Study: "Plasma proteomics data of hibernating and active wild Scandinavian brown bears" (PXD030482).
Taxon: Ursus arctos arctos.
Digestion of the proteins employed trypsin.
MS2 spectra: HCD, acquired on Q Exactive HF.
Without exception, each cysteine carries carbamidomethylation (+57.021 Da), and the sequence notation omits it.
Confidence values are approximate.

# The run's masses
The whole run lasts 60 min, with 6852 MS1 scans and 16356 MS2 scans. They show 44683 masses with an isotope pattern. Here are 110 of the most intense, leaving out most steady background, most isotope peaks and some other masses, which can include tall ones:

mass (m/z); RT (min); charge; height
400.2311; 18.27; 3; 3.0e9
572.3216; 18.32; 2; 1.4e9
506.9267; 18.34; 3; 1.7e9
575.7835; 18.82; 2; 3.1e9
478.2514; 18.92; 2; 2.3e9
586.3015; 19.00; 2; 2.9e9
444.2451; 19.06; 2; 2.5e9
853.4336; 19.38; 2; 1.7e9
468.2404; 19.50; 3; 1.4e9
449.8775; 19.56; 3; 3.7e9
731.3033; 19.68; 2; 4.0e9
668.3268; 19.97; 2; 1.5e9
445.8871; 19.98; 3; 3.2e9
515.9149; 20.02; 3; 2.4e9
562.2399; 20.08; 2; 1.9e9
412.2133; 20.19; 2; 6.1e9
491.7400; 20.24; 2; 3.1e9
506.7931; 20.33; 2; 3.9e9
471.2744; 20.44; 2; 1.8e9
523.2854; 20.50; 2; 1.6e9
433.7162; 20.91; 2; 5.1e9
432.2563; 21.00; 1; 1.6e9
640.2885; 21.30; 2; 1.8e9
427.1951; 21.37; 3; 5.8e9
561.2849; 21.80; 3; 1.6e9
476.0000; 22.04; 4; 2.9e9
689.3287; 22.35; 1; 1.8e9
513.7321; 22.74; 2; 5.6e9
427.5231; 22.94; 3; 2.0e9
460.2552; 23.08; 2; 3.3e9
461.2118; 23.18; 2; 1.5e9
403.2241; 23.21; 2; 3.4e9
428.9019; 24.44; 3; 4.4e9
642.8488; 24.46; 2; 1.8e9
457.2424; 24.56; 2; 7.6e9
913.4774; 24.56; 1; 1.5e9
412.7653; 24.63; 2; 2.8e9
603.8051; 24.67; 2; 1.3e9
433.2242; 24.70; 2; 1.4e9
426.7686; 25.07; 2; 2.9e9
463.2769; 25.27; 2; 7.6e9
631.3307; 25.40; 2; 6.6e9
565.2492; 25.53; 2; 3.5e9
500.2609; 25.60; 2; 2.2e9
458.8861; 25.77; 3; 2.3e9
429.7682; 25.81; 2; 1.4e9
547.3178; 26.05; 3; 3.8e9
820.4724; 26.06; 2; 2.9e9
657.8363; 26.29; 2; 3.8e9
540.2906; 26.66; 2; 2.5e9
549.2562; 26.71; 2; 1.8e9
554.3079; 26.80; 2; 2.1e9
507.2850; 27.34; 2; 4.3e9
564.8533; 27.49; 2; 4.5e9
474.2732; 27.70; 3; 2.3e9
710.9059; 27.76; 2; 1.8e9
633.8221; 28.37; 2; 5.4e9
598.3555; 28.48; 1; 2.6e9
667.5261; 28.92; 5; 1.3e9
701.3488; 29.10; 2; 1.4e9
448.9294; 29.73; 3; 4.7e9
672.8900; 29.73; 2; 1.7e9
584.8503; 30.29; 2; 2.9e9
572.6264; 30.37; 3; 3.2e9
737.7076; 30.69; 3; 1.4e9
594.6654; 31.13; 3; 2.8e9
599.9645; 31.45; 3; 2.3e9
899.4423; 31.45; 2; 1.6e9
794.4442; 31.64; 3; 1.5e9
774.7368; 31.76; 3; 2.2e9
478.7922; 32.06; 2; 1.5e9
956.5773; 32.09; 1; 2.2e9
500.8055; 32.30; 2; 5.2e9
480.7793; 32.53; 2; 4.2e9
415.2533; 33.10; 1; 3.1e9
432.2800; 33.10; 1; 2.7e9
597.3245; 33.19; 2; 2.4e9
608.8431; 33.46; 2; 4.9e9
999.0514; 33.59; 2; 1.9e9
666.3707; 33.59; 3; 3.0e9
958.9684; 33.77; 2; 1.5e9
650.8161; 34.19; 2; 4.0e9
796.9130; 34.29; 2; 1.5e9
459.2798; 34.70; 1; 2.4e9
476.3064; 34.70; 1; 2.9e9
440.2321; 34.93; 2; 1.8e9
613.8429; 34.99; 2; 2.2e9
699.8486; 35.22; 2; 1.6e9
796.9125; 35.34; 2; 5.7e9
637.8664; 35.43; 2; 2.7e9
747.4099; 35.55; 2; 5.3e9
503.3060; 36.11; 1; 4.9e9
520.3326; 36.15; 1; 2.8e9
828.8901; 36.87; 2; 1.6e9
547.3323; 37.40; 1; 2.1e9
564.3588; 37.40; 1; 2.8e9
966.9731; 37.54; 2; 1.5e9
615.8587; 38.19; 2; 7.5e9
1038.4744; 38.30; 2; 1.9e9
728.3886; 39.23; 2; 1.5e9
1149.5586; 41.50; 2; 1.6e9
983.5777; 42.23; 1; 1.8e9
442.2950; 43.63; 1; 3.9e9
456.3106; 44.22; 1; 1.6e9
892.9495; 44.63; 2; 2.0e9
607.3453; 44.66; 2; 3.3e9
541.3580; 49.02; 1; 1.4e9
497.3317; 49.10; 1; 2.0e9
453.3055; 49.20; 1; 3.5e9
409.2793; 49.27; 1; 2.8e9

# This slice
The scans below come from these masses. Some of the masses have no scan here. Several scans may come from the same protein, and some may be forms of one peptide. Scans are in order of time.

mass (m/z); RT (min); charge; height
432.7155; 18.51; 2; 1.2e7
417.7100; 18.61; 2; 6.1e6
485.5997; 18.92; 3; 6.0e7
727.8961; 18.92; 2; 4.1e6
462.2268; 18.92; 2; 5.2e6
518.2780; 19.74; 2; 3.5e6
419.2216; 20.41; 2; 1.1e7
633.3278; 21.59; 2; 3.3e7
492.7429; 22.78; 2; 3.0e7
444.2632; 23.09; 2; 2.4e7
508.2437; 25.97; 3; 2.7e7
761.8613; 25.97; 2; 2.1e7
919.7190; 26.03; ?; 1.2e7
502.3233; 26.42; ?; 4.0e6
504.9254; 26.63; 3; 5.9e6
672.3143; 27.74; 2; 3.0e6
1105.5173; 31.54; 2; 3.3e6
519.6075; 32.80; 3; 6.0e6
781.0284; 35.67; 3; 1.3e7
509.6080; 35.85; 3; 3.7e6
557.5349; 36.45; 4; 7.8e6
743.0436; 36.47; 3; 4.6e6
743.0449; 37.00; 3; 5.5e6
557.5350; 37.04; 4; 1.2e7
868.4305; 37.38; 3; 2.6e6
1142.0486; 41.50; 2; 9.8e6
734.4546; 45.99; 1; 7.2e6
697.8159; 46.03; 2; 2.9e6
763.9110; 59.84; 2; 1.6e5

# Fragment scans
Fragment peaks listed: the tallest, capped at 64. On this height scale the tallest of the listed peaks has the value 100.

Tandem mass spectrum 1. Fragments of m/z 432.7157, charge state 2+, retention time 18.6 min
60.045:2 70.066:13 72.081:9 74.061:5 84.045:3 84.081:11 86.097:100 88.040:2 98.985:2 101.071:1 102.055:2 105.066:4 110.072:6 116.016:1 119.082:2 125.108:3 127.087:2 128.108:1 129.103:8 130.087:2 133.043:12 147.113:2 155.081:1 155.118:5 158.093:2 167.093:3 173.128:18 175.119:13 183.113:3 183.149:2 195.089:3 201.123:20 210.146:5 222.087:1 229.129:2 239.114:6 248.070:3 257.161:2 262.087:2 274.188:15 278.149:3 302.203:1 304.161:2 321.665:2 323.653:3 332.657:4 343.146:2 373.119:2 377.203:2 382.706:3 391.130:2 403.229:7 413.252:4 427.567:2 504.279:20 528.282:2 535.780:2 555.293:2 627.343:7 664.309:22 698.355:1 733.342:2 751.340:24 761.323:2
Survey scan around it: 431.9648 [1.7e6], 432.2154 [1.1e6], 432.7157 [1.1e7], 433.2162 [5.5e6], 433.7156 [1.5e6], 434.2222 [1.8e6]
Annotated peaks: 175.119 -> y(1), 274.188 -> y(2), 403.229 -> y(3), 504.279 -> y(4), 664.309 -> y(5), 332.657 -> y(5)(2+), 751.340 -> y(6), 201.123 -> b(2), 158.093 -> y(1)-NH3, 257.161 -> y(2)-NH3, 323.653 -> y(5)-H2O(2+), 183.113 -> b(2)-H2O, 343.146 -> b(3)-H2O, 173.128 -> a(2), 248.070 -> internal-SC, 262.087 -> internal-CT, 373.119 -> internal-CTE-H2O, 391.130 -> internal-CTE, 60.045 -> S immonium, 72.081 -> V immonium, 74.061 -> T immonium, 84.045 -> E-H2O immonium, 86.097 -> L/I immonium, 102.055 -> E immonium, 133.043 -> C(cam) immonium
Proposed peptide: LSCTEVR
Est. probability: 50%
Alternatives: ISCTEVR 50%
I/L variants: identical fragment masses.
Source protein: Complement factor H (CFH, A0A452TEG7, Ursus maritimus)

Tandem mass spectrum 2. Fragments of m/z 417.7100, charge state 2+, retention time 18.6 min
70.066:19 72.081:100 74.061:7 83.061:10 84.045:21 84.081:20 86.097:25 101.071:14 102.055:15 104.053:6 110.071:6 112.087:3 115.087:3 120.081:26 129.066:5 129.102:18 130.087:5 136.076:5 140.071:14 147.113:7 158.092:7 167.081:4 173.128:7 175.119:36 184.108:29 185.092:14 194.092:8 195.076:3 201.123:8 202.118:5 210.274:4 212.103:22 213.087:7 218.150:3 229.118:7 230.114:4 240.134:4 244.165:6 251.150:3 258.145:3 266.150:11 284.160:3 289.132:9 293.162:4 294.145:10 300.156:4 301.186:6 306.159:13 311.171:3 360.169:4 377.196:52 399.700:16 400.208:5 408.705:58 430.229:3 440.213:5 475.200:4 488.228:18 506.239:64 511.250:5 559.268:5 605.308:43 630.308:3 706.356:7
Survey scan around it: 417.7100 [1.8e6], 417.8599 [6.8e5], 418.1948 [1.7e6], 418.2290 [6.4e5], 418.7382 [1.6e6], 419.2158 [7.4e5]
Annotated peaks: 175.119 -> y(1), 306.159 -> y(2), 377.196 -> y(3), 506.239 -> y(4), 605.308 -> y(5), 706.356 -> y(6), 230.114 -> b(2), 158.092 -> y(1)-NH3, 289.132 -> y(2)-NH3, 360.169 -> y(3)-NH3, 488.228 -> y(4)-H2O, 212.103 -> b(2)-H2O, 213.087 -> b(2)-NH3, 311.171 -> b(3)-H2O, 440.213 -> b(4)-H2O, 511.250 -> b(5)-H2O, 101.071 -> a(1), 202.118 -> a(2), 301.186 -> a(3), 408.705 -> precursor-H2O(2+), 173.128 -> internal-TV-CO, 201.123 -> internal-TV, 229.118 -> internal-VE, 300.156 -> internal-VEA, 72.081 -> V immonium, 74.061 -> T immonium, 84.045 -> E-H2O immonium, 102.055 -> E immonium, 104.053 -> M immonium, 112.087 -> R-NH3 immonium
Proposed peptide: QTVEAMR
Est. probability: 99%
Source protein: Inter-alpha-trypsin inhibitor heavy chain 2 (ITIH2, A0A452R691, Ursus americanus)

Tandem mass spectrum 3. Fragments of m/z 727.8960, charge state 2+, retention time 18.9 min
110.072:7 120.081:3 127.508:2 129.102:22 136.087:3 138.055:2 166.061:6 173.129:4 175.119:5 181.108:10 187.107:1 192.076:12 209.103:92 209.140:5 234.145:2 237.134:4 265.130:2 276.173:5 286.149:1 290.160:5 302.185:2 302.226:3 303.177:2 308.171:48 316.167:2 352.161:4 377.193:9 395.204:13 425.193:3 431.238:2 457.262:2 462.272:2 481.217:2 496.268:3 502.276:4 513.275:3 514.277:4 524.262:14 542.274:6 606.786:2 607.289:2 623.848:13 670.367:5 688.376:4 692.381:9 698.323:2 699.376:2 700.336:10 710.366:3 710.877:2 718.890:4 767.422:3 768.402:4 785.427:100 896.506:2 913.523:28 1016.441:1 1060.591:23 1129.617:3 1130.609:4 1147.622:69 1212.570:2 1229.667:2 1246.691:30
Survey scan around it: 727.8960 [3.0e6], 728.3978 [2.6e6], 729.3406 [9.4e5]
Annotated peaks: 175.119 -> y(1), 303.177 -> y(2), 431.238 -> y(3), 502.276 -> y(4), 688.376 -> y(6), 785.427 -> y(7), 913.523 -> y(8), 457.262 -> y(8)(2+), 1060.591 -> y(9), 1147.622 -> y(10), 1246.691 -> y(11), 623.848 -> y(11)(2+), 692.381 -> y(12)(2+), 209.103 -> b(2), 308.171 -> b(3), 395.204 -> b(4), 542.274 -> b(5), 670.367 -> b(6), 767.422 -> b(7), 286.149 -> y(2)-NH3, 768.402 -> y(7)-NH3, 1129.617 -> y(10)-H2O, 1229.667 -> y(11)-NH3, 290.160 -> b(3)-H2O, 377.193 -> b(4)-H2O, 524.262 -> b(5)-H2O, 181.108 -> a(2), 514.277 -> a(5), 718.890 -> precursor-H2O(2+), 187.107 -> internal-VS, 209.140 -> internal-HV-CO, 237.134 -> internal-HV, 276.173 -> internal-FK, 462.272 -> internal-VSFK, 110.072 -> H immonium, 120.081 -> F immonium
Proposed peptide: AHVSFKPSVAQQR
Est. probability: 99%
Source protein: Inter-alpha-trypsin inhibitor heavy chain 2 (ITIH2, A0A452R691, Ursus americanus)

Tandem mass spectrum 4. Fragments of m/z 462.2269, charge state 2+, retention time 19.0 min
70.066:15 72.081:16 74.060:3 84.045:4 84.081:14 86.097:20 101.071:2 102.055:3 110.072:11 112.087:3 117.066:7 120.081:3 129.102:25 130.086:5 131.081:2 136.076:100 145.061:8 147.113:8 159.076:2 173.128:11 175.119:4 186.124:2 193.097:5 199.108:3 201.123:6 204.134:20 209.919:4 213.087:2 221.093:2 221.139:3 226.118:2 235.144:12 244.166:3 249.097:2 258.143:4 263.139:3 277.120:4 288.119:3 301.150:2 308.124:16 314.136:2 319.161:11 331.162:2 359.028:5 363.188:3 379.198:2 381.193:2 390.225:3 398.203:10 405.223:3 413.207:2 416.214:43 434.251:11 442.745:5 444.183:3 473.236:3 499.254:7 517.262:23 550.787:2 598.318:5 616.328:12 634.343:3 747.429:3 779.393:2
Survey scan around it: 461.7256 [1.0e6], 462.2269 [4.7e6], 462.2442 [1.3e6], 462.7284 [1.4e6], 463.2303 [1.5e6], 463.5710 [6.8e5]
Annotated peaks: 147.113 -> y(1), 204.134 -> y(2), 319.161 -> y(3), 416.214 -> y(4), 517.262 -> y(5), 616.328 -> y(6), 779.393 -> y(7), 145.061 -> b(2), 308.124 -> b(3), 129.102 -> y(1)-H2O, 130.086 -> y(1)-NH3, 186.124 -> y(2)-H2O, 301.150 -> y(3)-H2O, 398.203 -> y(4)-H2O, 499.254 -> y(5)-H2O, 598.318 -> y(6)-H2O, 381.193 -> y(7)-H2O(2+), 117.066 -> a(2), 173.128 -> internal-VT-CO, 193.097 -> internal-GY-CO, 199.108 -> internal-TP, 201.123 -> internal-VT, 213.087 -> internal-PN(+0.98), 221.093 -> internal-GY, 235.144 -> internal-YV-CO, 263.139 -> internal-YV, 314.136 -> internal-TPN(+0.98), 70.066 -> P immonium, 72.081 -> V immonium, 74.060 -> T immonium, 84.081 -> K-NH3 immonium, 136.076 -> Y immonium
Proposed peptide: SGYVTPN(+0.98)GK
Est. probability: 99%
Source protein: Complement factor H (CFH, A0A452TEG7, Ursus maritimus)

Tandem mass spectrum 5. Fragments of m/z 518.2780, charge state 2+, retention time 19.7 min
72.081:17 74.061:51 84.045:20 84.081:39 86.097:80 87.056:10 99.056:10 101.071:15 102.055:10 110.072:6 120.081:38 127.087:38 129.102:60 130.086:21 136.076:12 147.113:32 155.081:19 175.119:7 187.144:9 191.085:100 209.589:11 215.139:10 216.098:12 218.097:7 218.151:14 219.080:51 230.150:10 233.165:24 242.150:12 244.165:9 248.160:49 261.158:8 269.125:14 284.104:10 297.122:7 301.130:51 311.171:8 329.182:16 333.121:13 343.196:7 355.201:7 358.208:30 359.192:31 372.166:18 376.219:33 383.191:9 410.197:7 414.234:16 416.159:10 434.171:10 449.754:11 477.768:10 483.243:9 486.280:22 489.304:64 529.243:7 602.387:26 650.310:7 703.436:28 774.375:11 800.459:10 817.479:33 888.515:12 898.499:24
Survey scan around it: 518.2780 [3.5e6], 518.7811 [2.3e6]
Annotated peaks: 147.113 -> y(1), 248.160 -> y(2), 376.219 -> y(3), 489.304 -> y(4), 602.387 -> y(5), 703.436 -> y(6), 817.479 -> y(7), 888.515 -> y(8), 219.080 -> b(2), 333.121 -> b(3), 434.171 -> b(4), 129.102 -> y(1)-H2O, 130.086 -> y(1)-NH3, 230.150 -> y(2)-H2O, 358.208 -> y(3)-H2O, 359.192 -> y(3)-NH3, 800.459 -> y(7)-NH3, 155.081 -> b(2)-CH4SO, 269.125 -> b(3)-CH4SO, 416.159 -> b(4)-H2O, 529.243 -> b(5)-H2O, 191.085 -> a(2), 486.280 -> precursor-CH4SO(2+), 187.144 -> internal-TI-CO, 215.139 -> internal-TI, 216.098 -> internal-NT, 242.150 -> internal-IQ, 311.171 -> internal-NTI-H2O, 329.182 -> internal-NTI, 343.196 -> internal-IQT, 74.061 -> T immonium, 84.045 -> Q-NH3 immonium, 84.081 -> K-NH3 immonium, 86.097 -> L/I immonium, 87.056 -> N immonium, 101.071 -> Q immonium
Proposed peptide: M(+15.99)ANTIIQTK
Est. probability: 99%
Source protein: Inter-alpha-trypsin inhibitor heavy chain 2 (ITIH2, A0A452R691, Ursus americanus)

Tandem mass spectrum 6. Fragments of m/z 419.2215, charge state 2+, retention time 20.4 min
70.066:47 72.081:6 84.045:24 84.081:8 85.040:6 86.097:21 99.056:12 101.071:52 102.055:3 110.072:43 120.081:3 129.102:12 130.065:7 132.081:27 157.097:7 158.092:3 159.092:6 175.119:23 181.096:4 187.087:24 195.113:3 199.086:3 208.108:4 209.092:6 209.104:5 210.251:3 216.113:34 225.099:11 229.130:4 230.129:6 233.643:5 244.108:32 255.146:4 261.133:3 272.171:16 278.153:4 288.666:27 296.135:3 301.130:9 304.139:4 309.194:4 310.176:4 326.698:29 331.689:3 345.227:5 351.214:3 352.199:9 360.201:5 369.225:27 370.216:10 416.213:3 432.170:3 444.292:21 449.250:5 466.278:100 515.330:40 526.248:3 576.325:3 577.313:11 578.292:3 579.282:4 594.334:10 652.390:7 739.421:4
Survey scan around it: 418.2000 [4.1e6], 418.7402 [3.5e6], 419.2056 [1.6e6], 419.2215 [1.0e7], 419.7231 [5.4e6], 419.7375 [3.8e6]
Annotated peaks: 175.119 -> y(1), 272.171 -> y(2), 369.225 -> y(3), 466.278 -> y(4), 233.643 -> y(4)(2+), 594.334 -> y(5), 244.108 -> b(2), 158.092 -> y(1)-NH3, 255.146 -> y(2)-NH3, 351.214 -> y(3)-H2O, 352.199 -> y(3)-NH3, 449.250 -> y(4)-NH3, 577.313 -> y(5)-NH3, 216.113 -> a(2), 70.066 -> P immonium, 84.045 -> Q-NH3 immonium, 101.071 -> Q immonium, 159.092 -> W immonium
Proposed peptide: GWQPPPR
Est. probability: 99%
Source protein: Complement factor H (CFH, A0A452TEG7, Ursus maritimus)

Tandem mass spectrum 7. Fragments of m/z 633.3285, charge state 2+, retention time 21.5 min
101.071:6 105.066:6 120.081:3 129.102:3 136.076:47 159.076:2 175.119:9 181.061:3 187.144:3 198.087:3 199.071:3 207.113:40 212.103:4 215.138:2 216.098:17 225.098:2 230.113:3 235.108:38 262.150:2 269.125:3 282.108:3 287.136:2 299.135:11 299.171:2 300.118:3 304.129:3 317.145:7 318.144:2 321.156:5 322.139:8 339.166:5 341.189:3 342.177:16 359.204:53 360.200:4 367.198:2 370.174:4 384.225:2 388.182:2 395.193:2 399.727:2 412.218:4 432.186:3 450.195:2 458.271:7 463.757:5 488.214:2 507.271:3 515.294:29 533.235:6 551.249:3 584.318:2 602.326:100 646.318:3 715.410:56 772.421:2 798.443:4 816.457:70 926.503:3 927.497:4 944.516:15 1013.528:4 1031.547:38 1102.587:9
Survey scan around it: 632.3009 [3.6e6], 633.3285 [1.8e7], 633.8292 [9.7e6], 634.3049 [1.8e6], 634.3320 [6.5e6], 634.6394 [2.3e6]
Annotated peaks: 175.119 -> y(1), 262.150 -> y(2), 359.204 -> y(3), 458.271 -> y(4), 515.294 -> y(5), 602.326 -> y(6), 715.410 -> y(7), 816.457 -> y(8), 944.516 -> y(9), 1031.547 -> y(10), 1102.587 -> y(11), 235.108 -> b(2), 322.139 -> b(3), 450.195 -> b(4), 551.249 -> b(5), 342.177 -> y(3)-NH3, 584.318 -> y(6)-H2O, 798.443 -> y(8)-H2O, 399.727 -> y(8)-H2O(2+), 926.503 -> y(9)-H2O, 927.497 -> y(9)-NH3, 463.757 -> y(9)-H2O(2+), 1013.528 -> y(10)-H2O, 507.271 -> y(10)-H2O(2+), 304.129 -> b(3)-H2O, 432.186 -> b(4)-H2O, 533.235 -> b(5)-H2O, 646.318 -> b(6)-H2O, 207.113 -> a(2), 159.076 -> internal-AS, 187.144 -> internal-TI-CO, 198.087 -> internal-SQ-H2O, 212.103 -> internal-QT-H2O, 215.138 -> internal-TI, 216.098 -> internal-SQ, 230.113 -> internal-QT, 269.125 -> internal-ASQ-H2O, 287.136 -> internal-ASQ, 299.135 -> internal-SQT-H2O, 317.145 -> internal-SQT, 388.182 -> internal-ASQT, 101.071 -> Q immonium, 136.076 -> Y immonium
Proposed peptide: YASQTISGVPSR
Est. probability: 99%
Source protein: Ig-like domain-containing protein (A0A452SNU2, Ursus americanus)

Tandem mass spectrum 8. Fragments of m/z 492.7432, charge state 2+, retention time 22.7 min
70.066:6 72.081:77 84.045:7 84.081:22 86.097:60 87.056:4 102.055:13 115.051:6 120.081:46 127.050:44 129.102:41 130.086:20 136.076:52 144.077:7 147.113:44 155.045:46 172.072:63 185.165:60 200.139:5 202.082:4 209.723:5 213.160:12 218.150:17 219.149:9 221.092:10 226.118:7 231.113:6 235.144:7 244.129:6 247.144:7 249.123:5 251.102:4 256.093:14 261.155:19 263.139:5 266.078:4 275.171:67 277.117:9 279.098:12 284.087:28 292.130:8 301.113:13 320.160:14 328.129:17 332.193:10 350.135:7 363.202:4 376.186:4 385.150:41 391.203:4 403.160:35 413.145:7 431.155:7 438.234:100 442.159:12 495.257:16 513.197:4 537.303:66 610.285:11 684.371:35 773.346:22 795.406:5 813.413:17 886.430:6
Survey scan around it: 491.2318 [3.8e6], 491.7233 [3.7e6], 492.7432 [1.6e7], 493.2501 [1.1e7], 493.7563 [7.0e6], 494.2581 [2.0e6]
Annotated peaks: 147.113 -> y(1), 218.150 -> y(2), 275.171 -> y(3), 438.234 -> y(4), 537.303 -> y(5), 684.371 -> y(6), 813.413 -> y(7), 172.072 -> b(2), 301.113 -> b(3), 129.102 -> y(1)-H2O, 130.086 -> y(1)-NH3, 200.139 -> y(2)-H2O, 795.406 -> y(7)-H2O, 155.045 -> b(2)-NH3, 284.087 -> b(3)-NH3, 431.155 -> b(4)-NH3, 144.077 -> a(2), 219.149 -> internal-FV-CO, 221.092 -> internal-YG, 235.144 -> internal-VY-CO, 247.144 -> internal-FV, 249.123 -> internal-EF-CO, 263.139 -> internal-VY, 277.117 -> internal-EF, 292.130 -> internal-YGA, 320.160 -> internal-VYG, 376.186 -> internal-EFV, 72.081 -> V immonium, 84.045 -> E-H2O immonium, 84.081 -> K-NH3 immonium, 87.056 -> N immonium, 102.055 -> E immonium, 120.081 -> F immonium, 136.076 -> Y immonium
Proposed peptide: GNEFVYGAK
Est. probability: 99%
Source protein: Complement factor H (CFH, A0A452TEG7, Ursus maritimus)

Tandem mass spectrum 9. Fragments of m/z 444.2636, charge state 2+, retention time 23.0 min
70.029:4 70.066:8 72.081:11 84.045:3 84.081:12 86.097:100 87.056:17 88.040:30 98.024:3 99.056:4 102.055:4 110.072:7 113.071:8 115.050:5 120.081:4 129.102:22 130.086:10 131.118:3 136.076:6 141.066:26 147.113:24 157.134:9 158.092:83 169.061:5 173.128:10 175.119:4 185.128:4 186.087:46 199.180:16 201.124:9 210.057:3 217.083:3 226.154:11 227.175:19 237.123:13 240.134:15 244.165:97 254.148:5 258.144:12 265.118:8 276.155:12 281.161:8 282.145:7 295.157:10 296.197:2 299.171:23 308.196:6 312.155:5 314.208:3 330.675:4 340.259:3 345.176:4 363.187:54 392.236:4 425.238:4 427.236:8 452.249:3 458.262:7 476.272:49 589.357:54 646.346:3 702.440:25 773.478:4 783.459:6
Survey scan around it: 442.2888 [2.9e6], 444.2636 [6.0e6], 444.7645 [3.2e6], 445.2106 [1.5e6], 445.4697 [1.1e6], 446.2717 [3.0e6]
Annotated peaks: 147.113 -> y(1), 276.155 -> y(2), 363.187 -> y(3), 476.272 -> y(4), 589.357 -> y(5), 702.440 -> y(6), 773.478 -> y(7), 186.087 -> b(2), 299.171 -> b(3), 129.102 -> y(1)-H2O, 130.086 -> y(1)-NH3, 258.144 -> y(2)-H2O, 345.176 -> y(3)-H2O, 458.262 -> y(4)-H2O, 169.061 -> b(2)-NH3, 281.161 -> b(3)-H2O, 282.145 -> b(3)-NH3, 87.056 -> a(1), 158.092 -> a(2), 157.134 -> internal-AI-CO, 173.128 -> internal-LS-CO, 185.128 -> internal-AI, 199.180 -> internal-II-CO, 201.124 -> internal-LS, 217.083 -> internal-SE, 227.175 -> internal-II, 296.197 -> internal-ILS-H2O, 314.208 -> internal-ILS, 340.259 -> internal-IIL, 84.045 -> E-H2O immonium, 84.081 -> K-NH3 immonium, 86.097 -> L/I immonium, 102.055 -> E immonium
Proposed peptide: NAIILSEK
Est. probability: 99%
Source protein: Complement factor H (CFH, A0A452TEG7, Ursus maritimus)

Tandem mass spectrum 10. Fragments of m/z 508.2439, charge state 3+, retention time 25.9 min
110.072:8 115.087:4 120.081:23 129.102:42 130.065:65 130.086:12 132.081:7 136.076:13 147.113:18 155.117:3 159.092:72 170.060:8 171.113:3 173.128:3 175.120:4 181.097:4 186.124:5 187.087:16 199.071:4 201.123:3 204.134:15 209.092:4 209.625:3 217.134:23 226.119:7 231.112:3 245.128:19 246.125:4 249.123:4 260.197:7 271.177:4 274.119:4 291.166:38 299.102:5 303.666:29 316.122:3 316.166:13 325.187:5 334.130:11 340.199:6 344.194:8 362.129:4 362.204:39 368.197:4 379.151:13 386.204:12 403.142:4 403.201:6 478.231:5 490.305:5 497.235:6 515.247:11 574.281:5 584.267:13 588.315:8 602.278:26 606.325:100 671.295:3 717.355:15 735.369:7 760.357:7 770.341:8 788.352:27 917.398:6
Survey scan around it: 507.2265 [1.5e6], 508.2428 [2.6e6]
Annotated peaks: 147.113 -> y(1), 204.134 -> y(2), 291.166 -> y(3), 362.204 -> y(4), 606.325 -> y(6), 303.666 -> y(6)(2+), 735.369 -> y(7), 271.177 -> b(3), 386.204 -> b(4), 515.247 -> b(5), 602.278 -> b(6), 788.352 -> b(7), 917.398 -> b(8), 129.102 -> y(1)-H2O, 130.086 -> y(1)-NH3, 186.124 -> y(2)-H2O, 344.194 -> y(4)-H2O, 588.315 -> y(6)-H2O, 717.355 -> y(7)-H2O, 368.197 -> b(4)-H2O, 497.235 -> b(5)-H2O, 249.123 -> b(5)-H2O(2+), 584.267 -> b(6)-H2O, 770.341 -> b(7)-H2O, 574.281 -> a(6), 217.134 -> internal-PF-CO, 245.128 -> internal-PF, 246.125 -> internal-SW-CO, 274.119 -> internal-SW, 316.166 -> internal-PFA, 120.081 -> F immonium, 159.092 -> W immonium
Proposed peptide: KAADESWEPFASGK
Est. probability: 99%
Source protein: Transthyretin (TTR, A0A384C416, Ursus maritimus)

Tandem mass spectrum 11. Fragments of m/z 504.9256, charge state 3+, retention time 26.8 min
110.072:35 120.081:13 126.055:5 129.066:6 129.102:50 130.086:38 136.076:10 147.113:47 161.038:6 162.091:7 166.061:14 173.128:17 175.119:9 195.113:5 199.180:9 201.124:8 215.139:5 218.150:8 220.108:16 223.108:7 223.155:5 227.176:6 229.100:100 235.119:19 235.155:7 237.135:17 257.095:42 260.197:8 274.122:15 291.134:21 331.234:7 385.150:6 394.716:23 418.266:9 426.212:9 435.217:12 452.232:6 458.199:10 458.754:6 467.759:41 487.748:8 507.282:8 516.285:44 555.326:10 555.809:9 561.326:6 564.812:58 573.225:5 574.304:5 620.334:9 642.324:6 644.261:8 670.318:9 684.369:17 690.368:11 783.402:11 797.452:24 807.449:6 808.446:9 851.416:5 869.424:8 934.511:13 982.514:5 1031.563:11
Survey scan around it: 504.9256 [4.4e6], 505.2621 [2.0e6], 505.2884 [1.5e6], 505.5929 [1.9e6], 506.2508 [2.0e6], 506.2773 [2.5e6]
Annotated peaks: 147.113 -> y(1), 260.197 -> y(2), 418.266 -> y(4), 555.326 -> y(5), 684.369 -> y(6), 797.452 -> y(7), 934.511 -> y(8), 467.759 -> y(8)(2+), 1031.563 -> y(9), 516.285 -> y(9)(2+), 564.812 -> y(10)(2+), 620.334 -> y(11)(2+), 274.122 -> b(2), 385.150 -> b(3), 129.102 -> y(1)-H2O, 130.086 -> y(1)-NH3, 201.124 -> y(4)-NH3(2+), 458.754 -> y(8)-H2O(2+), 507.282 -> y(9)-H2O(2+), 555.809 -> y(10)-H2O(2+), 195.113 -> internal-PP, 215.139 -> internal-TI, 235.119 -> internal-PH, 110.072 -> H immonium
Proposed peptide: CLQ(-17.03)PPHIEHGTIK
Est. probability: 75%
Alternatives: none of these 25%
Source protein: Complement factor H (CFH, A0A452TEG7, Ursus maritimus), if the peptide is right

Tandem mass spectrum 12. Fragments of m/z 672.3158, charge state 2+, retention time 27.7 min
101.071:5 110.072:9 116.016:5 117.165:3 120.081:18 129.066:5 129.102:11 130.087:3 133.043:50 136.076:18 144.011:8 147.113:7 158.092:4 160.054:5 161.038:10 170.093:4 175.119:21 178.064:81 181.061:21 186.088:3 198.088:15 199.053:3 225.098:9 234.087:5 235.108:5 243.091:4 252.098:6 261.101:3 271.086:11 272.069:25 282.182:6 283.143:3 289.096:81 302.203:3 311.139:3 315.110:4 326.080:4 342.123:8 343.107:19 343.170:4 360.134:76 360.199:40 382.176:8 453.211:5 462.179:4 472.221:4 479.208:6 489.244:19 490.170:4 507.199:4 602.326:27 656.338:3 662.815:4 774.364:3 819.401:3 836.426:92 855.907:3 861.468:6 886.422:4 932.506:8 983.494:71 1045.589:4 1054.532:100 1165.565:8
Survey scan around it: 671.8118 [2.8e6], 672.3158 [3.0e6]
Annotated peaks: 175.119 -> y(1), 360.199 -> y(3), 489.244 -> y(4), 602.326 -> y(5), 836.426 -> y(7), 983.494 -> y(8), 1054.532 -> y(9), 289.096 -> b(2), 360.134 -> b(3), 507.199 -> b(4), 158.092 -> y(1)-NH3, 343.170 -> y(3)-NH3, 656.338 -> y(6)-NH3, 819.401 -> y(7)-NH3, 1165.565 -> y(10)-NH3, 271.086 -> b(2)-H2O, 272.069 -> b(2)-NH3, 342.123 -> b(3)-H2O, 343.107 -> b(3)-NH3, 490.170 -> b(4)-NH3, 133.043 -> a(1), 261.101 -> a(2), 479.208 -> a(4), 662.815 -> precursor-H2O(2+), 186.088 -> internal-GQ, 235.108 -> internal-YA, 283.143 -> internal-FY-CO, 311.139 -> internal-FY, 382.176 -> internal-AFY, 453.211 -> internal-AFYA, 101.071 -> Q immonium, 120.081 -> F immonium, 136.076 -> Y immonium
Proposed peptide: CQAFYALEGQR via the M+1 peak
Est. probability: 99%
Source protein: Complement factor H (CFH, A0A452TEG7, Ursus maritimus)

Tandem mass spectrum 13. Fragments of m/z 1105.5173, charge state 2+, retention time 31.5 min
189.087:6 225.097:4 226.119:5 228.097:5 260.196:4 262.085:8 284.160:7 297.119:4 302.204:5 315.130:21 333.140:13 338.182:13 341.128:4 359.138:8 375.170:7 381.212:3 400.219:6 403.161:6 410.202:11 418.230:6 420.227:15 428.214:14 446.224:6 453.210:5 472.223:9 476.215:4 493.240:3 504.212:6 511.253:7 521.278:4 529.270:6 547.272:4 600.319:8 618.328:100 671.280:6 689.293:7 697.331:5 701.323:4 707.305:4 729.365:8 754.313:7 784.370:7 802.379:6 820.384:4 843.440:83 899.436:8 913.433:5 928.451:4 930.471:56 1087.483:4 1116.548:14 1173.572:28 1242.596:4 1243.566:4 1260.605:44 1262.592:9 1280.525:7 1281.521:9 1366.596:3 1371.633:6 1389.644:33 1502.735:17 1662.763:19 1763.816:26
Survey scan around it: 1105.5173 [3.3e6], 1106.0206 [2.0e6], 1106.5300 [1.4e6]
Annotated peaks: 260.196 -> y(2), 420.227 -> y(3), 521.278 -> y(4), 618.328 -> y(5), 843.440 -> y(7), 930.471 -> y(8), 1116.548 -> y(9), 1173.572 -> y(10), 1260.605 -> y(11), 1389.644 -> y(12), 1502.735 -> y(13), 1662.763 -> y(14), 1763.816 -> y(15), 189.087 -> b(2), 333.140 -> b(4), 446.224 -> b(5), 547.272 -> b(6), 707.305 -> b(7), 820.384 -> b(8), 1366.596 -> b(13), 600.319 -> y(5)-H2O, 729.365 -> y(6)-NH3, 1242.596 -> y(11)-H2O, 1243.566 -> y(11)-NH3, 1371.633 -> y(12)-H2O, 228.097 -> b(3)-H2O, 315.130 -> b(4)-H2O, 428.214 -> b(5)-H2O, 689.293 -> b(7)-H2O, 802.379 -> b(8)-H2O, 418.230 -> a(5), 226.119 -> internal-PQ, 262.085 -> internal-TC, 341.128 -> internal-PTC-H2O, 359.138 -> internal-PTC, 375.170 -> internal-ITC, 410.202 -> internal-SPQP, 472.223 -> internal-PTCI, 504.212 -> internal-TCLE, 697.331 -> internal-PQPTCI
Proposed peptide: TSGSITCLESGWSPQPTCIK via the M+1 peak
Est. probability: 99%
Source protein: Complement factor H (CFH, A0A452TEG7, Ursus maritimus)

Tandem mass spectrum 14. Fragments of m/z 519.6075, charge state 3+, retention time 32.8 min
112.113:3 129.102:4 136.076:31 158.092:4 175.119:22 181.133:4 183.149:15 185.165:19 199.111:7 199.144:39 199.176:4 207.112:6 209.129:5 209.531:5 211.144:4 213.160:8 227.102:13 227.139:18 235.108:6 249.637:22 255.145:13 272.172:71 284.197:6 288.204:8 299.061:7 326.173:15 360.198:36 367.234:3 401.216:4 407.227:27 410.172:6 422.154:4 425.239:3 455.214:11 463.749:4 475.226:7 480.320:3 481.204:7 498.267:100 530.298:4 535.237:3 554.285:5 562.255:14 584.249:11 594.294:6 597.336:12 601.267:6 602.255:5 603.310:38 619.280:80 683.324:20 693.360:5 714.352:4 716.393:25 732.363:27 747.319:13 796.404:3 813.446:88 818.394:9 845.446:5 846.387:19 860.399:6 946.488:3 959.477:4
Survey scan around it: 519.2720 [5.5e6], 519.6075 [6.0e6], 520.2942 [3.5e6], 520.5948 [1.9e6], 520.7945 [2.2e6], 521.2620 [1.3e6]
Annotated peaks: 175.119 -> y(1), 272.172 -> y(2), 401.216 -> y(3), 498.267 -> y(4), 249.637 -> y(4)(2+), 597.336 -> y(5), 326.173 -> b(3), 425.239 -> b(4), 554.285 -> b(5), 683.324 -> b(6), 846.387 -> b(7), 959.477 -> b(8), 158.092 -> y(1)-NH3, 255.145 -> y(2)-NH3, 407.227 -> b(4)-H2O, 818.394 -> a(7), 422.154 -> internal-EEY, 455.214 -> internal-PEVE, 535.237 -> internal-EEYL, 747.319 -> internal-PEVEEY, 136.076 -> Y immonium
Proposed peptide: VPEVEEYLVPEPR via the M+1 peak
Est. probability: 99%
Source protein: Complement factor H (CFH, A0A452TEG7, Ursus maritimus)

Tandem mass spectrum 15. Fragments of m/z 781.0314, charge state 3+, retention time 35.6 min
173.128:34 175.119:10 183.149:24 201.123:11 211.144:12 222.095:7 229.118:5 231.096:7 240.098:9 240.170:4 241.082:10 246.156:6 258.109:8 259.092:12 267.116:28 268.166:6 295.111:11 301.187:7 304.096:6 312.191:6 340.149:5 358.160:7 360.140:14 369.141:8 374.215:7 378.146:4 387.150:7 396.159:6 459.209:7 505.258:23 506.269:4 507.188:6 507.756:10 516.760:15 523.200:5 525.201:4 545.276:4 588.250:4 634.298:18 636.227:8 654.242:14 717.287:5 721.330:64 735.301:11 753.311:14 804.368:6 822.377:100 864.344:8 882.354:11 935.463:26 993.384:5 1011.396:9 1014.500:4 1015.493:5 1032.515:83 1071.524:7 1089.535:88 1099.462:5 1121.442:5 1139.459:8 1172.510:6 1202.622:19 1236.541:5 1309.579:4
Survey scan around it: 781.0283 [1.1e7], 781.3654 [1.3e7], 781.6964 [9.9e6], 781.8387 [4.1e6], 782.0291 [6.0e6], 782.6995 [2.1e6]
Annotated peaks: 175.119 -> y(1), 246.156 -> y(2), 374.215 -> y(3), 505.258 -> y(4), 634.298 -> y(5), 721.330 -> y(6), 822.377 -> y(7), 935.463 -> y(8), 1032.515 -> y(9), 516.760 -> y(9)(2+), 1089.535 -> y(10), 545.276 -> y(10)(2+), 1202.622 -> y(11), 295.111 -> b(2), 396.159 -> b(3), 525.201 -> b(4), 654.242 -> b(5), 753.311 -> b(6), 882.354 -> b(7), 1011.396 -> b(8), 1139.459 -> b(9), 804.368 -> y(7)-H2O, 1014.500 -> y(9)-H2O, 1015.493 -> y(9)-NH3, 507.756 -> y(9)-H2O(2+), 1071.524 -> y(10)-H2O, 378.146 -> b(3)-H2O, 507.188 -> b(4)-H2O, 636.227 -> b(5)-H2O, 735.301 -> b(6)-H2O, 864.344 -> b(7)-H2O, 993.384 -> b(8)-H2O, 1121.442 -> b(9)-H2O, 267.116 -> a(2), 183.149 -> internal-PL-CO, 201.123 -> internal-EV-CO, 211.144 -> internal-PL, 229.118 -> internal-EV, 231.096 -> internal-TE, 240.098 -> internal-EQ-H2O, 241.082 -> internal-EE-H2O, 258.109 -> internal-EQ, 259.092 -> internal-EE, 268.166 -> internal-LGP, 312.191 -> internal-PLT, 340.149 -> internal-EEV-H2O, 358.160 -> internal-EEV, 360.140 -> internal-TEE, 369.141 -> internal-EEQ-H2O, 387.150 -> internal-EEQ, 459.209 -> internal-TEEV, 523.200 -> internal-YTEE
Proposed peptide: MYTEEVEEQLGPLTSEMQAR
Est. probability: 99%
Source protein: Apolipoprotein E (APOE, A0A384BKM2, Ursus maritimus)

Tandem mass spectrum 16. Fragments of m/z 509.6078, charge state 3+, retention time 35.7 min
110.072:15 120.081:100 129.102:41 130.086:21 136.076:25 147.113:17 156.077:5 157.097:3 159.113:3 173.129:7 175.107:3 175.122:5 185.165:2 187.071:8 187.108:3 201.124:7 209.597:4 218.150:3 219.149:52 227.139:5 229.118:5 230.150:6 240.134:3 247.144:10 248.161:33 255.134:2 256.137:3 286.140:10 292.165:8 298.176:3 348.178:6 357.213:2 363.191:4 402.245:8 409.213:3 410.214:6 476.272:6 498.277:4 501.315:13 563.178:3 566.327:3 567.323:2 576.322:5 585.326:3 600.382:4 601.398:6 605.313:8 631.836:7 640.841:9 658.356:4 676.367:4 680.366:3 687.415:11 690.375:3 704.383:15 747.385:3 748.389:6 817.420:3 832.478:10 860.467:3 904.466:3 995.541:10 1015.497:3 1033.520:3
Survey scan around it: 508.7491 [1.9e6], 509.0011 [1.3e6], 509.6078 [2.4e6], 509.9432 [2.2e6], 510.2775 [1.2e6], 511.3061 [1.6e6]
Annotated peaks: 147.113 -> y(1), 248.161 -> y(2), 363.191 -> y(3), 476.272 -> y(4), 605.313 -> y(5), 704.383 -> y(6), 832.478 -> y(7), 995.541 -> y(8), 498.277 -> y(8)(2+), 576.322 -> y(10)(2+), 640.841 -> y(11)(2+), 690.375 -> y(12)(2+), 247.144 -> b(2), 129.102 -> y(1)-H2O, 130.086 -> y(1)-NH3, 230.150 -> y(2)-H2O, 631.836 -> y(11)-H2O(2+), 219.149 -> a(2), 157.097 -> internal-GV, 187.071 -> internal-EG, 201.124 -> internal-VE-CO, 229.118 -> internal-VE, 286.140 -> internal-VEG, 292.165 -> internal-YK, 357.213 -> internal-KVE, 120.081 -> F immonium, 136.076 -> Y immonium
Proposed peptide: FVEGVYKVELDTK
Est. probability: 99%
Source protein: Transthyretin (TTR, A0A384C416, Ursus maritimus)

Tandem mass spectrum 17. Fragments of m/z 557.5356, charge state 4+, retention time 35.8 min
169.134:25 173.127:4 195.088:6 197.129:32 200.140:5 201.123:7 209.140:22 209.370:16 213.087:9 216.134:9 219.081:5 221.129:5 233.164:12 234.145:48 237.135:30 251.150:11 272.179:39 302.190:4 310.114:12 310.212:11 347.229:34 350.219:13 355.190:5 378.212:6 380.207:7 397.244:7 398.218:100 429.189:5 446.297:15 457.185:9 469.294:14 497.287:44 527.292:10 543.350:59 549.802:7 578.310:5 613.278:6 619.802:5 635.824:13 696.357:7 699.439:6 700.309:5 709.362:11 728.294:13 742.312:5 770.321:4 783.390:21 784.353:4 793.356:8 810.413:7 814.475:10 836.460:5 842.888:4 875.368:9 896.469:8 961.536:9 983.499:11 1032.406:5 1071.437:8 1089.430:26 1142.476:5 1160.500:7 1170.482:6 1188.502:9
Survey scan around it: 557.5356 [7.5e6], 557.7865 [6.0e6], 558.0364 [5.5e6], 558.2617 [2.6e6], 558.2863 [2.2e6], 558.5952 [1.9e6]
Annotated peaks: 234.145 -> y(2), 347.229 -> y(3), 446.297 -> y(4), 543.350 -> y(5), 272.179 -> y(5)(2+), 699.439 -> y(7), 961.536 -> y(9), 549.802 -> y(10)(2+), 578.310 -> y(11)(2+), 635.824 -> y(12)(2+), 398.218 -> b(3), 497.287 -> b(4), 709.362 -> b(6), 355.190 -> b(6)(2+), 810.413 -> b(7), 793.356 -> b(14)(2+), 842.888 -> b(15)(2+), 216.134 -> y(2)-H2O, 380.207 -> b(3)-H2O, 784.353 -> b(14)-H2O(2+), 233.164 -> a(2), 469.294 -> a(4), 169.134 -> internal-VP-CO, 173.127 -> internal-IS-CO, 195.088 -> internal-GH, 197.129 -> internal-VP, 201.123 -> internal-IS, 209.140 -> internal-HV-CO, 213.087 -> internal-PD, 237.135 -> internal-HV, 251.150 -> internal-LH, 310.114 -> internal-DGH, 310.212 -> internal-PVI, 350.219 -> internal-LHV, 397.244 -> internal-PVIS, 457.185 -> internal-FDGH
Proposed peptide: FLHVPDTFDGHFDGVPVISK
Est. probability: 99%
Source protein: Inter-alpha-trypsin inhibitor heavy chain 2 (ITIH2, A0A452R691, Ursus americanus)

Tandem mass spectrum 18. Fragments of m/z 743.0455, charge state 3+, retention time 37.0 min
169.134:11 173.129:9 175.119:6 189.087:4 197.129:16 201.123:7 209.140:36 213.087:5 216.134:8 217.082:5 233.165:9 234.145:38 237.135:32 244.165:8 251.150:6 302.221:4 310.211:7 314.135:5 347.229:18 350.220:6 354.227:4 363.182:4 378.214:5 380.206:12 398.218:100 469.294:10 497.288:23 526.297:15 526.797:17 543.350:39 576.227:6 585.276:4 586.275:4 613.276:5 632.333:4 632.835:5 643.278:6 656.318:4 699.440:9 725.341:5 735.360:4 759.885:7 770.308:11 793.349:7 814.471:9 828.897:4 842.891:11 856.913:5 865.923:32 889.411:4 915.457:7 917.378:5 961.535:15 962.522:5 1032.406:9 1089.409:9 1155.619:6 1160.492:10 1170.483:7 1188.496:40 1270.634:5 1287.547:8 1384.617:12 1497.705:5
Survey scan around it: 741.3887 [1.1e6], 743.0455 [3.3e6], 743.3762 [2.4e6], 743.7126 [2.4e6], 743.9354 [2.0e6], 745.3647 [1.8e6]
The same neutral mass as scan 17, in a different charge state. Recurring here: that scan's b(4), b(14)(2+), b(15)(2+), y(2), y(3), y(5), y(7) and y(9).
Annotated peaks: 234.145 -> y(2), 347.229 -> y(3), 543.350 -> y(5), 699.440 -> y(7), 350.220 -> y(7)(2+), 814.471 -> y(8), 961.535 -> y(9), 1155.619 -> y(11), 1270.634 -> y(12), 759.885 -> y(14)(2+), 865.923 -> y(16)(2+), 915.457 -> y(17)(2+), 398.218 -> b(3), 497.288 -> b(4), 793.349 -> b(14)(2+), 842.891 -> b(15)(2+), 216.134 -> y(2)-H2O, 856.913 -> y(16)-H2O(2+), 380.206 -> b(3)-H2O, 233.165 -> a(2), 469.294 -> a(4), 169.134 -> internal-VP-CO, 173.129 -> internal-IS-CO, 189.087 -> internal-DT-CO, 197.129 -> internal-VP, 201.123 -> internal-IS, 209.140 -> internal-HV-CO, 213.087 -> internal-PD, 217.082 -> internal-DT, 237.135 -> internal-HV, 251.150 -> internal-LH, 310.211 -> internal-PVI, 314.135 -> internal-PDT, 576.227 -> internal-PDTFD
Proposed peptide: FLHVPDTFDGHFDGVPVISK
Est. probability: 99%
Source protein: Inter-alpha-trypsin inhibitor heavy chain 2 (ITIH2, A0A452R691, Ursus americanus)

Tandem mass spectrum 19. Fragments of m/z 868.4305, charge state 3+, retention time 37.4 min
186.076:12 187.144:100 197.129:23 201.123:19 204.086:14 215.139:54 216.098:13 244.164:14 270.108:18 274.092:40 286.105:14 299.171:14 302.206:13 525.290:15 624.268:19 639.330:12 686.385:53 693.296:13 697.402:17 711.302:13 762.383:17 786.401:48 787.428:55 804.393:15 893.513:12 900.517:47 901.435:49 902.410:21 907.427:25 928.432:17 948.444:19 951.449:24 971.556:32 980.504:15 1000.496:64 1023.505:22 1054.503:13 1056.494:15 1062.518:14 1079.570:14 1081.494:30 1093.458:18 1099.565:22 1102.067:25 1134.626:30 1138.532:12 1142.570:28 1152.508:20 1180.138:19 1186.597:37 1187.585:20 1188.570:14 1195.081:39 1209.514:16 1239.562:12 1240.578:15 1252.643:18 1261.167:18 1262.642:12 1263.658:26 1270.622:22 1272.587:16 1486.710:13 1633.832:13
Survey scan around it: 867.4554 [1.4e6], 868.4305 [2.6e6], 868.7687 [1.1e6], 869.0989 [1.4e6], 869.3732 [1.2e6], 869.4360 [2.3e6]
Annotated peaks: 525.290 -> y(4), 639.330 -> y(5), 786.401 -> y(6), 901.435 -> y(7), 1000.496 -> y(8), 1099.565 -> y(9), 1186.597 -> y(10), 1023.505 -> y(17)(2+), 1138.532 -> y(19)(2+), 1195.081 -> y(20)(2+), 215.139 -> b(2), 1142.570 -> b(10), 1270.622 -> b(11), 197.129 -> b(2)-H2O, 1486.710 -> b(13)-H2O, 187.144 -> a(2)
Proposed peptide: TILDDLRAEDQFSVVDFNHNVR
Est. probability: 99%
Source protein: Inter-alpha-trypsin inhibitor heavy chain 2 (ITIH2, A0A452R691, Ursus americanus)

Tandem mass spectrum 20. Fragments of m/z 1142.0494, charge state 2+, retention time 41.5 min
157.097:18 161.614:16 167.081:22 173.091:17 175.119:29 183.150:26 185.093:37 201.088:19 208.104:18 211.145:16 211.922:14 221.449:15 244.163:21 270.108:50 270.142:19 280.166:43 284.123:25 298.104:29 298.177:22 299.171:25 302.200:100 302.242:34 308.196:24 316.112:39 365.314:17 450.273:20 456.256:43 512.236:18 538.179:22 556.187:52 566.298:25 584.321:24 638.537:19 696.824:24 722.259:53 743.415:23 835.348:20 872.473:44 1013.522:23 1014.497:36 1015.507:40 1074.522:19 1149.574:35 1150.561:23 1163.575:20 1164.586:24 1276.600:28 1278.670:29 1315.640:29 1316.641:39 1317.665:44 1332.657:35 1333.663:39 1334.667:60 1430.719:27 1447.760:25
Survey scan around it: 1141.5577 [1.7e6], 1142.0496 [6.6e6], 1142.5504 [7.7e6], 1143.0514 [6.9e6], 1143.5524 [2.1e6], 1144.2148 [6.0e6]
Annotated peaks: no assignments
Proposed peptide: none found

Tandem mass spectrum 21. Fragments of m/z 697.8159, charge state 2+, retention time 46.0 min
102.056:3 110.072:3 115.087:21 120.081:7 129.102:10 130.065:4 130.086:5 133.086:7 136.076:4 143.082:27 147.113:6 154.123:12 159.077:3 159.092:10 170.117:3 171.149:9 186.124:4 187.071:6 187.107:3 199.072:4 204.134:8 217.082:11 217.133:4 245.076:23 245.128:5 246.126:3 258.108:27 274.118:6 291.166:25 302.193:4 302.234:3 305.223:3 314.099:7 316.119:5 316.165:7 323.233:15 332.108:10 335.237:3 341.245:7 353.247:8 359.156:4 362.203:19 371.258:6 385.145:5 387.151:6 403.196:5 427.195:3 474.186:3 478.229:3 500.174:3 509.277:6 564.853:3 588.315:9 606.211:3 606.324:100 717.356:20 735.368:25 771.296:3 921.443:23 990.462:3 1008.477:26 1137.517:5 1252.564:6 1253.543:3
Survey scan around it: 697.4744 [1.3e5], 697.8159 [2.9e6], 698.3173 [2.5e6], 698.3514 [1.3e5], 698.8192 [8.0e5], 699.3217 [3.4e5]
Compared with scan 10, the neutral mass is about 128.09 Da lighter. Shared peaks include scan 10's y(1), y(2), y(3), y(4), y(6) and y(7). Shifted by that mass: that scan's b(3) to 143.082 (b(2) here), b(4) to 258.108 (b(3) here), b(5) to 387.151 (b(4) here), b(6) to 474.186 (b(5) here).
Annotated peaks: 147.113 -> y(1), 204.134 -> y(2), 291.166 -> y(3), 362.203 -> y(4), 509.277 -> y(5), 606.324 -> y(6), 735.368 -> y(7), 921.443 -> y(8), 1008.477 -> y(9), 1137.517 -> y(10), 143.082 -> b(2), 258.108 -> b(3), 387.151 -> b(4), 474.186 -> b(5), 129.102 -> y(1)-H2O, 130.086 -> y(1)-NH3, 186.124 -> y(2)-H2O, 187.107 -> y(2)-NH3, 588.315 -> y(6)-H2O, 717.356 -> y(7)-H2O, 990.462 -> y(9)-H2O, 771.296 -> b(7)-H2O, 115.087 -> a(2), 359.156 -> a(4), 159.077 -> internal-AS, 187.071 -> internal-AD, 199.072 -> internal-ES-H2O, 217.082 -> internal-ES, 217.133 -> internal-PF-CO, 245.076 -> internal-DE, 245.128 -> internal-PF, 246.126 -> internal-SW-CO, 274.118 -> internal-SW, 314.099 -> internal-DES-H2O, 316.165 -> internal-PFA, 332.108 -> internal-DES, 403.196 -> internal-PFAS, 102.056 -> E immonium, 120.081 -> F immonium, 159.092 -> W immonium
Proposed peptide: AADESWEPFASGK
Est. probability: 99%
Source protein: Transthyretin (TTR, A0A384C416, Ursus maritimus)

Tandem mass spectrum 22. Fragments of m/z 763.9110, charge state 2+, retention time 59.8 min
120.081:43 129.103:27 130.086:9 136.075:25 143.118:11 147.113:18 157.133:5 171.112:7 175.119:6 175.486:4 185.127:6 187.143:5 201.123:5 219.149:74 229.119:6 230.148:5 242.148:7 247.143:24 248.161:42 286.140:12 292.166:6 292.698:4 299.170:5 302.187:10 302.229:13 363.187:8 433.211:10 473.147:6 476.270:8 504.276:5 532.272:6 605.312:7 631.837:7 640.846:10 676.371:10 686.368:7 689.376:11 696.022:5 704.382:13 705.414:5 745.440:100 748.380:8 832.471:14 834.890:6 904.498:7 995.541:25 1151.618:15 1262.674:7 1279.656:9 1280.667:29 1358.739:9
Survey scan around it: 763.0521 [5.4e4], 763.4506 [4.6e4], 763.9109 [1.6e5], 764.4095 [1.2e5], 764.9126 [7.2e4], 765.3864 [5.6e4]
Same neutral mass as scan 16, at another charge, but 24 min later. Shared peaks include scan 16's y(2), y(3), y(4), y(5), y(6), y(7), y(8) and y(11)(2+).
Annotated peaks: 147.113 -> y(1), 248.161 -> y(2), 363.187 -> y(3), 476.270 -> y(4), 605.312 -> y(5), 704.382 -> y(6), 832.471 -> y(7), 995.541 -> y(8), 1151.618 -> y(10), 1280.667 -> y(11), 640.846 -> y(11)(2+), 247.143 -> b(2), 433.211 -> b(4), 532.272 -> b(5), 1279.656 -> b(11), 129.103 -> y(1)-H2O, 130.086 -> y(1)-NH3, 230.148 -> y(2)-H2O, 686.368 -> y(6)-H2O, 1262.674 -> y(11)-H2O, 631.837 -> y(11)-H2O(2+), 904.498 -> b(8)-H2O, 219.149 -> a(2), 201.123 -> internal-VE-CO, 229.119 -> internal-VE, 286.140 -> internal-VEG, 292.166 -> internal-YK, 120.081 -> F immonium, 136.075 -> Y immonium
Proposed peptide: FVEGVYKVELDTK
Est. probability: 99%
Source protein: Transthyretin (TTR, A0A384C416, Ursus maritimus)

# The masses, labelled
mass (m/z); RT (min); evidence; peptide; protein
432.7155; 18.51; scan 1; LSCTEVR (I or L uncertain); CFH
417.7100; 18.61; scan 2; QTVEAMR; ITIH2
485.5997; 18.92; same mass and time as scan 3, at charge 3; AHVSFKPSVAQQR; ITIH2
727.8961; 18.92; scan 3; AHVSFKPSVAQQR; ITIH2
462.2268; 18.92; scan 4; SGYVTPN(+0.98)GK; CFH
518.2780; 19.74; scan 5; M(+15.99)ANTIIQTK; ITIH2
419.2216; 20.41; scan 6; GWQPPPR; CFH
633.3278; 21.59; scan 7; YASQTISGVPSR; Ig-like domain-containing protein (A0A452SNU2)
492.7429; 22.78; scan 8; GNEFVYGAK; CFH
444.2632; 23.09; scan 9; NAIILSEK; CFH
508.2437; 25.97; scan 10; KAADESWEPFASGK; TTR
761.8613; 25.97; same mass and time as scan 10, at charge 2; KAADESWEPFASGK; TTR
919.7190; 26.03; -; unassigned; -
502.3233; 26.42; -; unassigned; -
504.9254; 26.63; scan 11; CLQ(-17.03)PPHIEHGTIK (uncertain); CFH, if the peptide is right
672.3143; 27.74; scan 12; CQAFYALEGQR via the M+1 peak; CFH
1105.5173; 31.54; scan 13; TSGSITCLESGWSPQPTCIK via the M+1 peak; CFH
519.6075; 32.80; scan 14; VPEVEEYLVPEPR via the M+1 peak; CFH
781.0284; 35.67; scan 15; MYTEEVEEQLGPLTSEMQAR; APOE
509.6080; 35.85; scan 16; FVEGVYKVELDTK; TTR
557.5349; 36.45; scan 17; FLHVPDTFDGHFDGVPVISK; ITIH2
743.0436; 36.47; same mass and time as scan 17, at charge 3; FLHVPDTFDGHFDGVPVISK; ITIH2
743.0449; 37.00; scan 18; FLHVPDTFDGHFDGVPVISK; ITIH2
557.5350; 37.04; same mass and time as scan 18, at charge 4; FLHVPDTFDGHFDGVPVISK; ITIH2
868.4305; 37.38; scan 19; TILDDLRAEDQFSVVDFNHNVR; ITIH2
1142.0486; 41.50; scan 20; unassigned; -
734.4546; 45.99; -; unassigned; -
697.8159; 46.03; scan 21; AADESWEPFASGK; TTR
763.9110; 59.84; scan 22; FVEGVYKVELDTK; TTR

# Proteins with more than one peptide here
- Scans 1, 4, 6, 8, 9, 12, 13 and 14: 8 peptides of Complement factor H (CFH, A0A452TEG7, Ursus maritimus). These scans cover residues 88-96, 300-306, 466-494, 557-569, 787-793, 966-973 and 1047-1057 of its 1138 residues. Scan 11 may belong here too.
- Scans 2, 3, 5, 17, 18 and 19: 5 peptides of Inter-alpha-trypsin inhibitor heavy chain 2 (ITIH2, A0A452R691, Ursus americanus). These scans cover residues 85-93, 223-242, 247-259 and 328-356 of its 946 residues.
- Scans 10, 16, 21 and 22: 3 peptides of Transthyretin (TTR, A0A384C416, Ursus maritimus). These scans cover residues 55-68 and 84-96 of its 147 residues.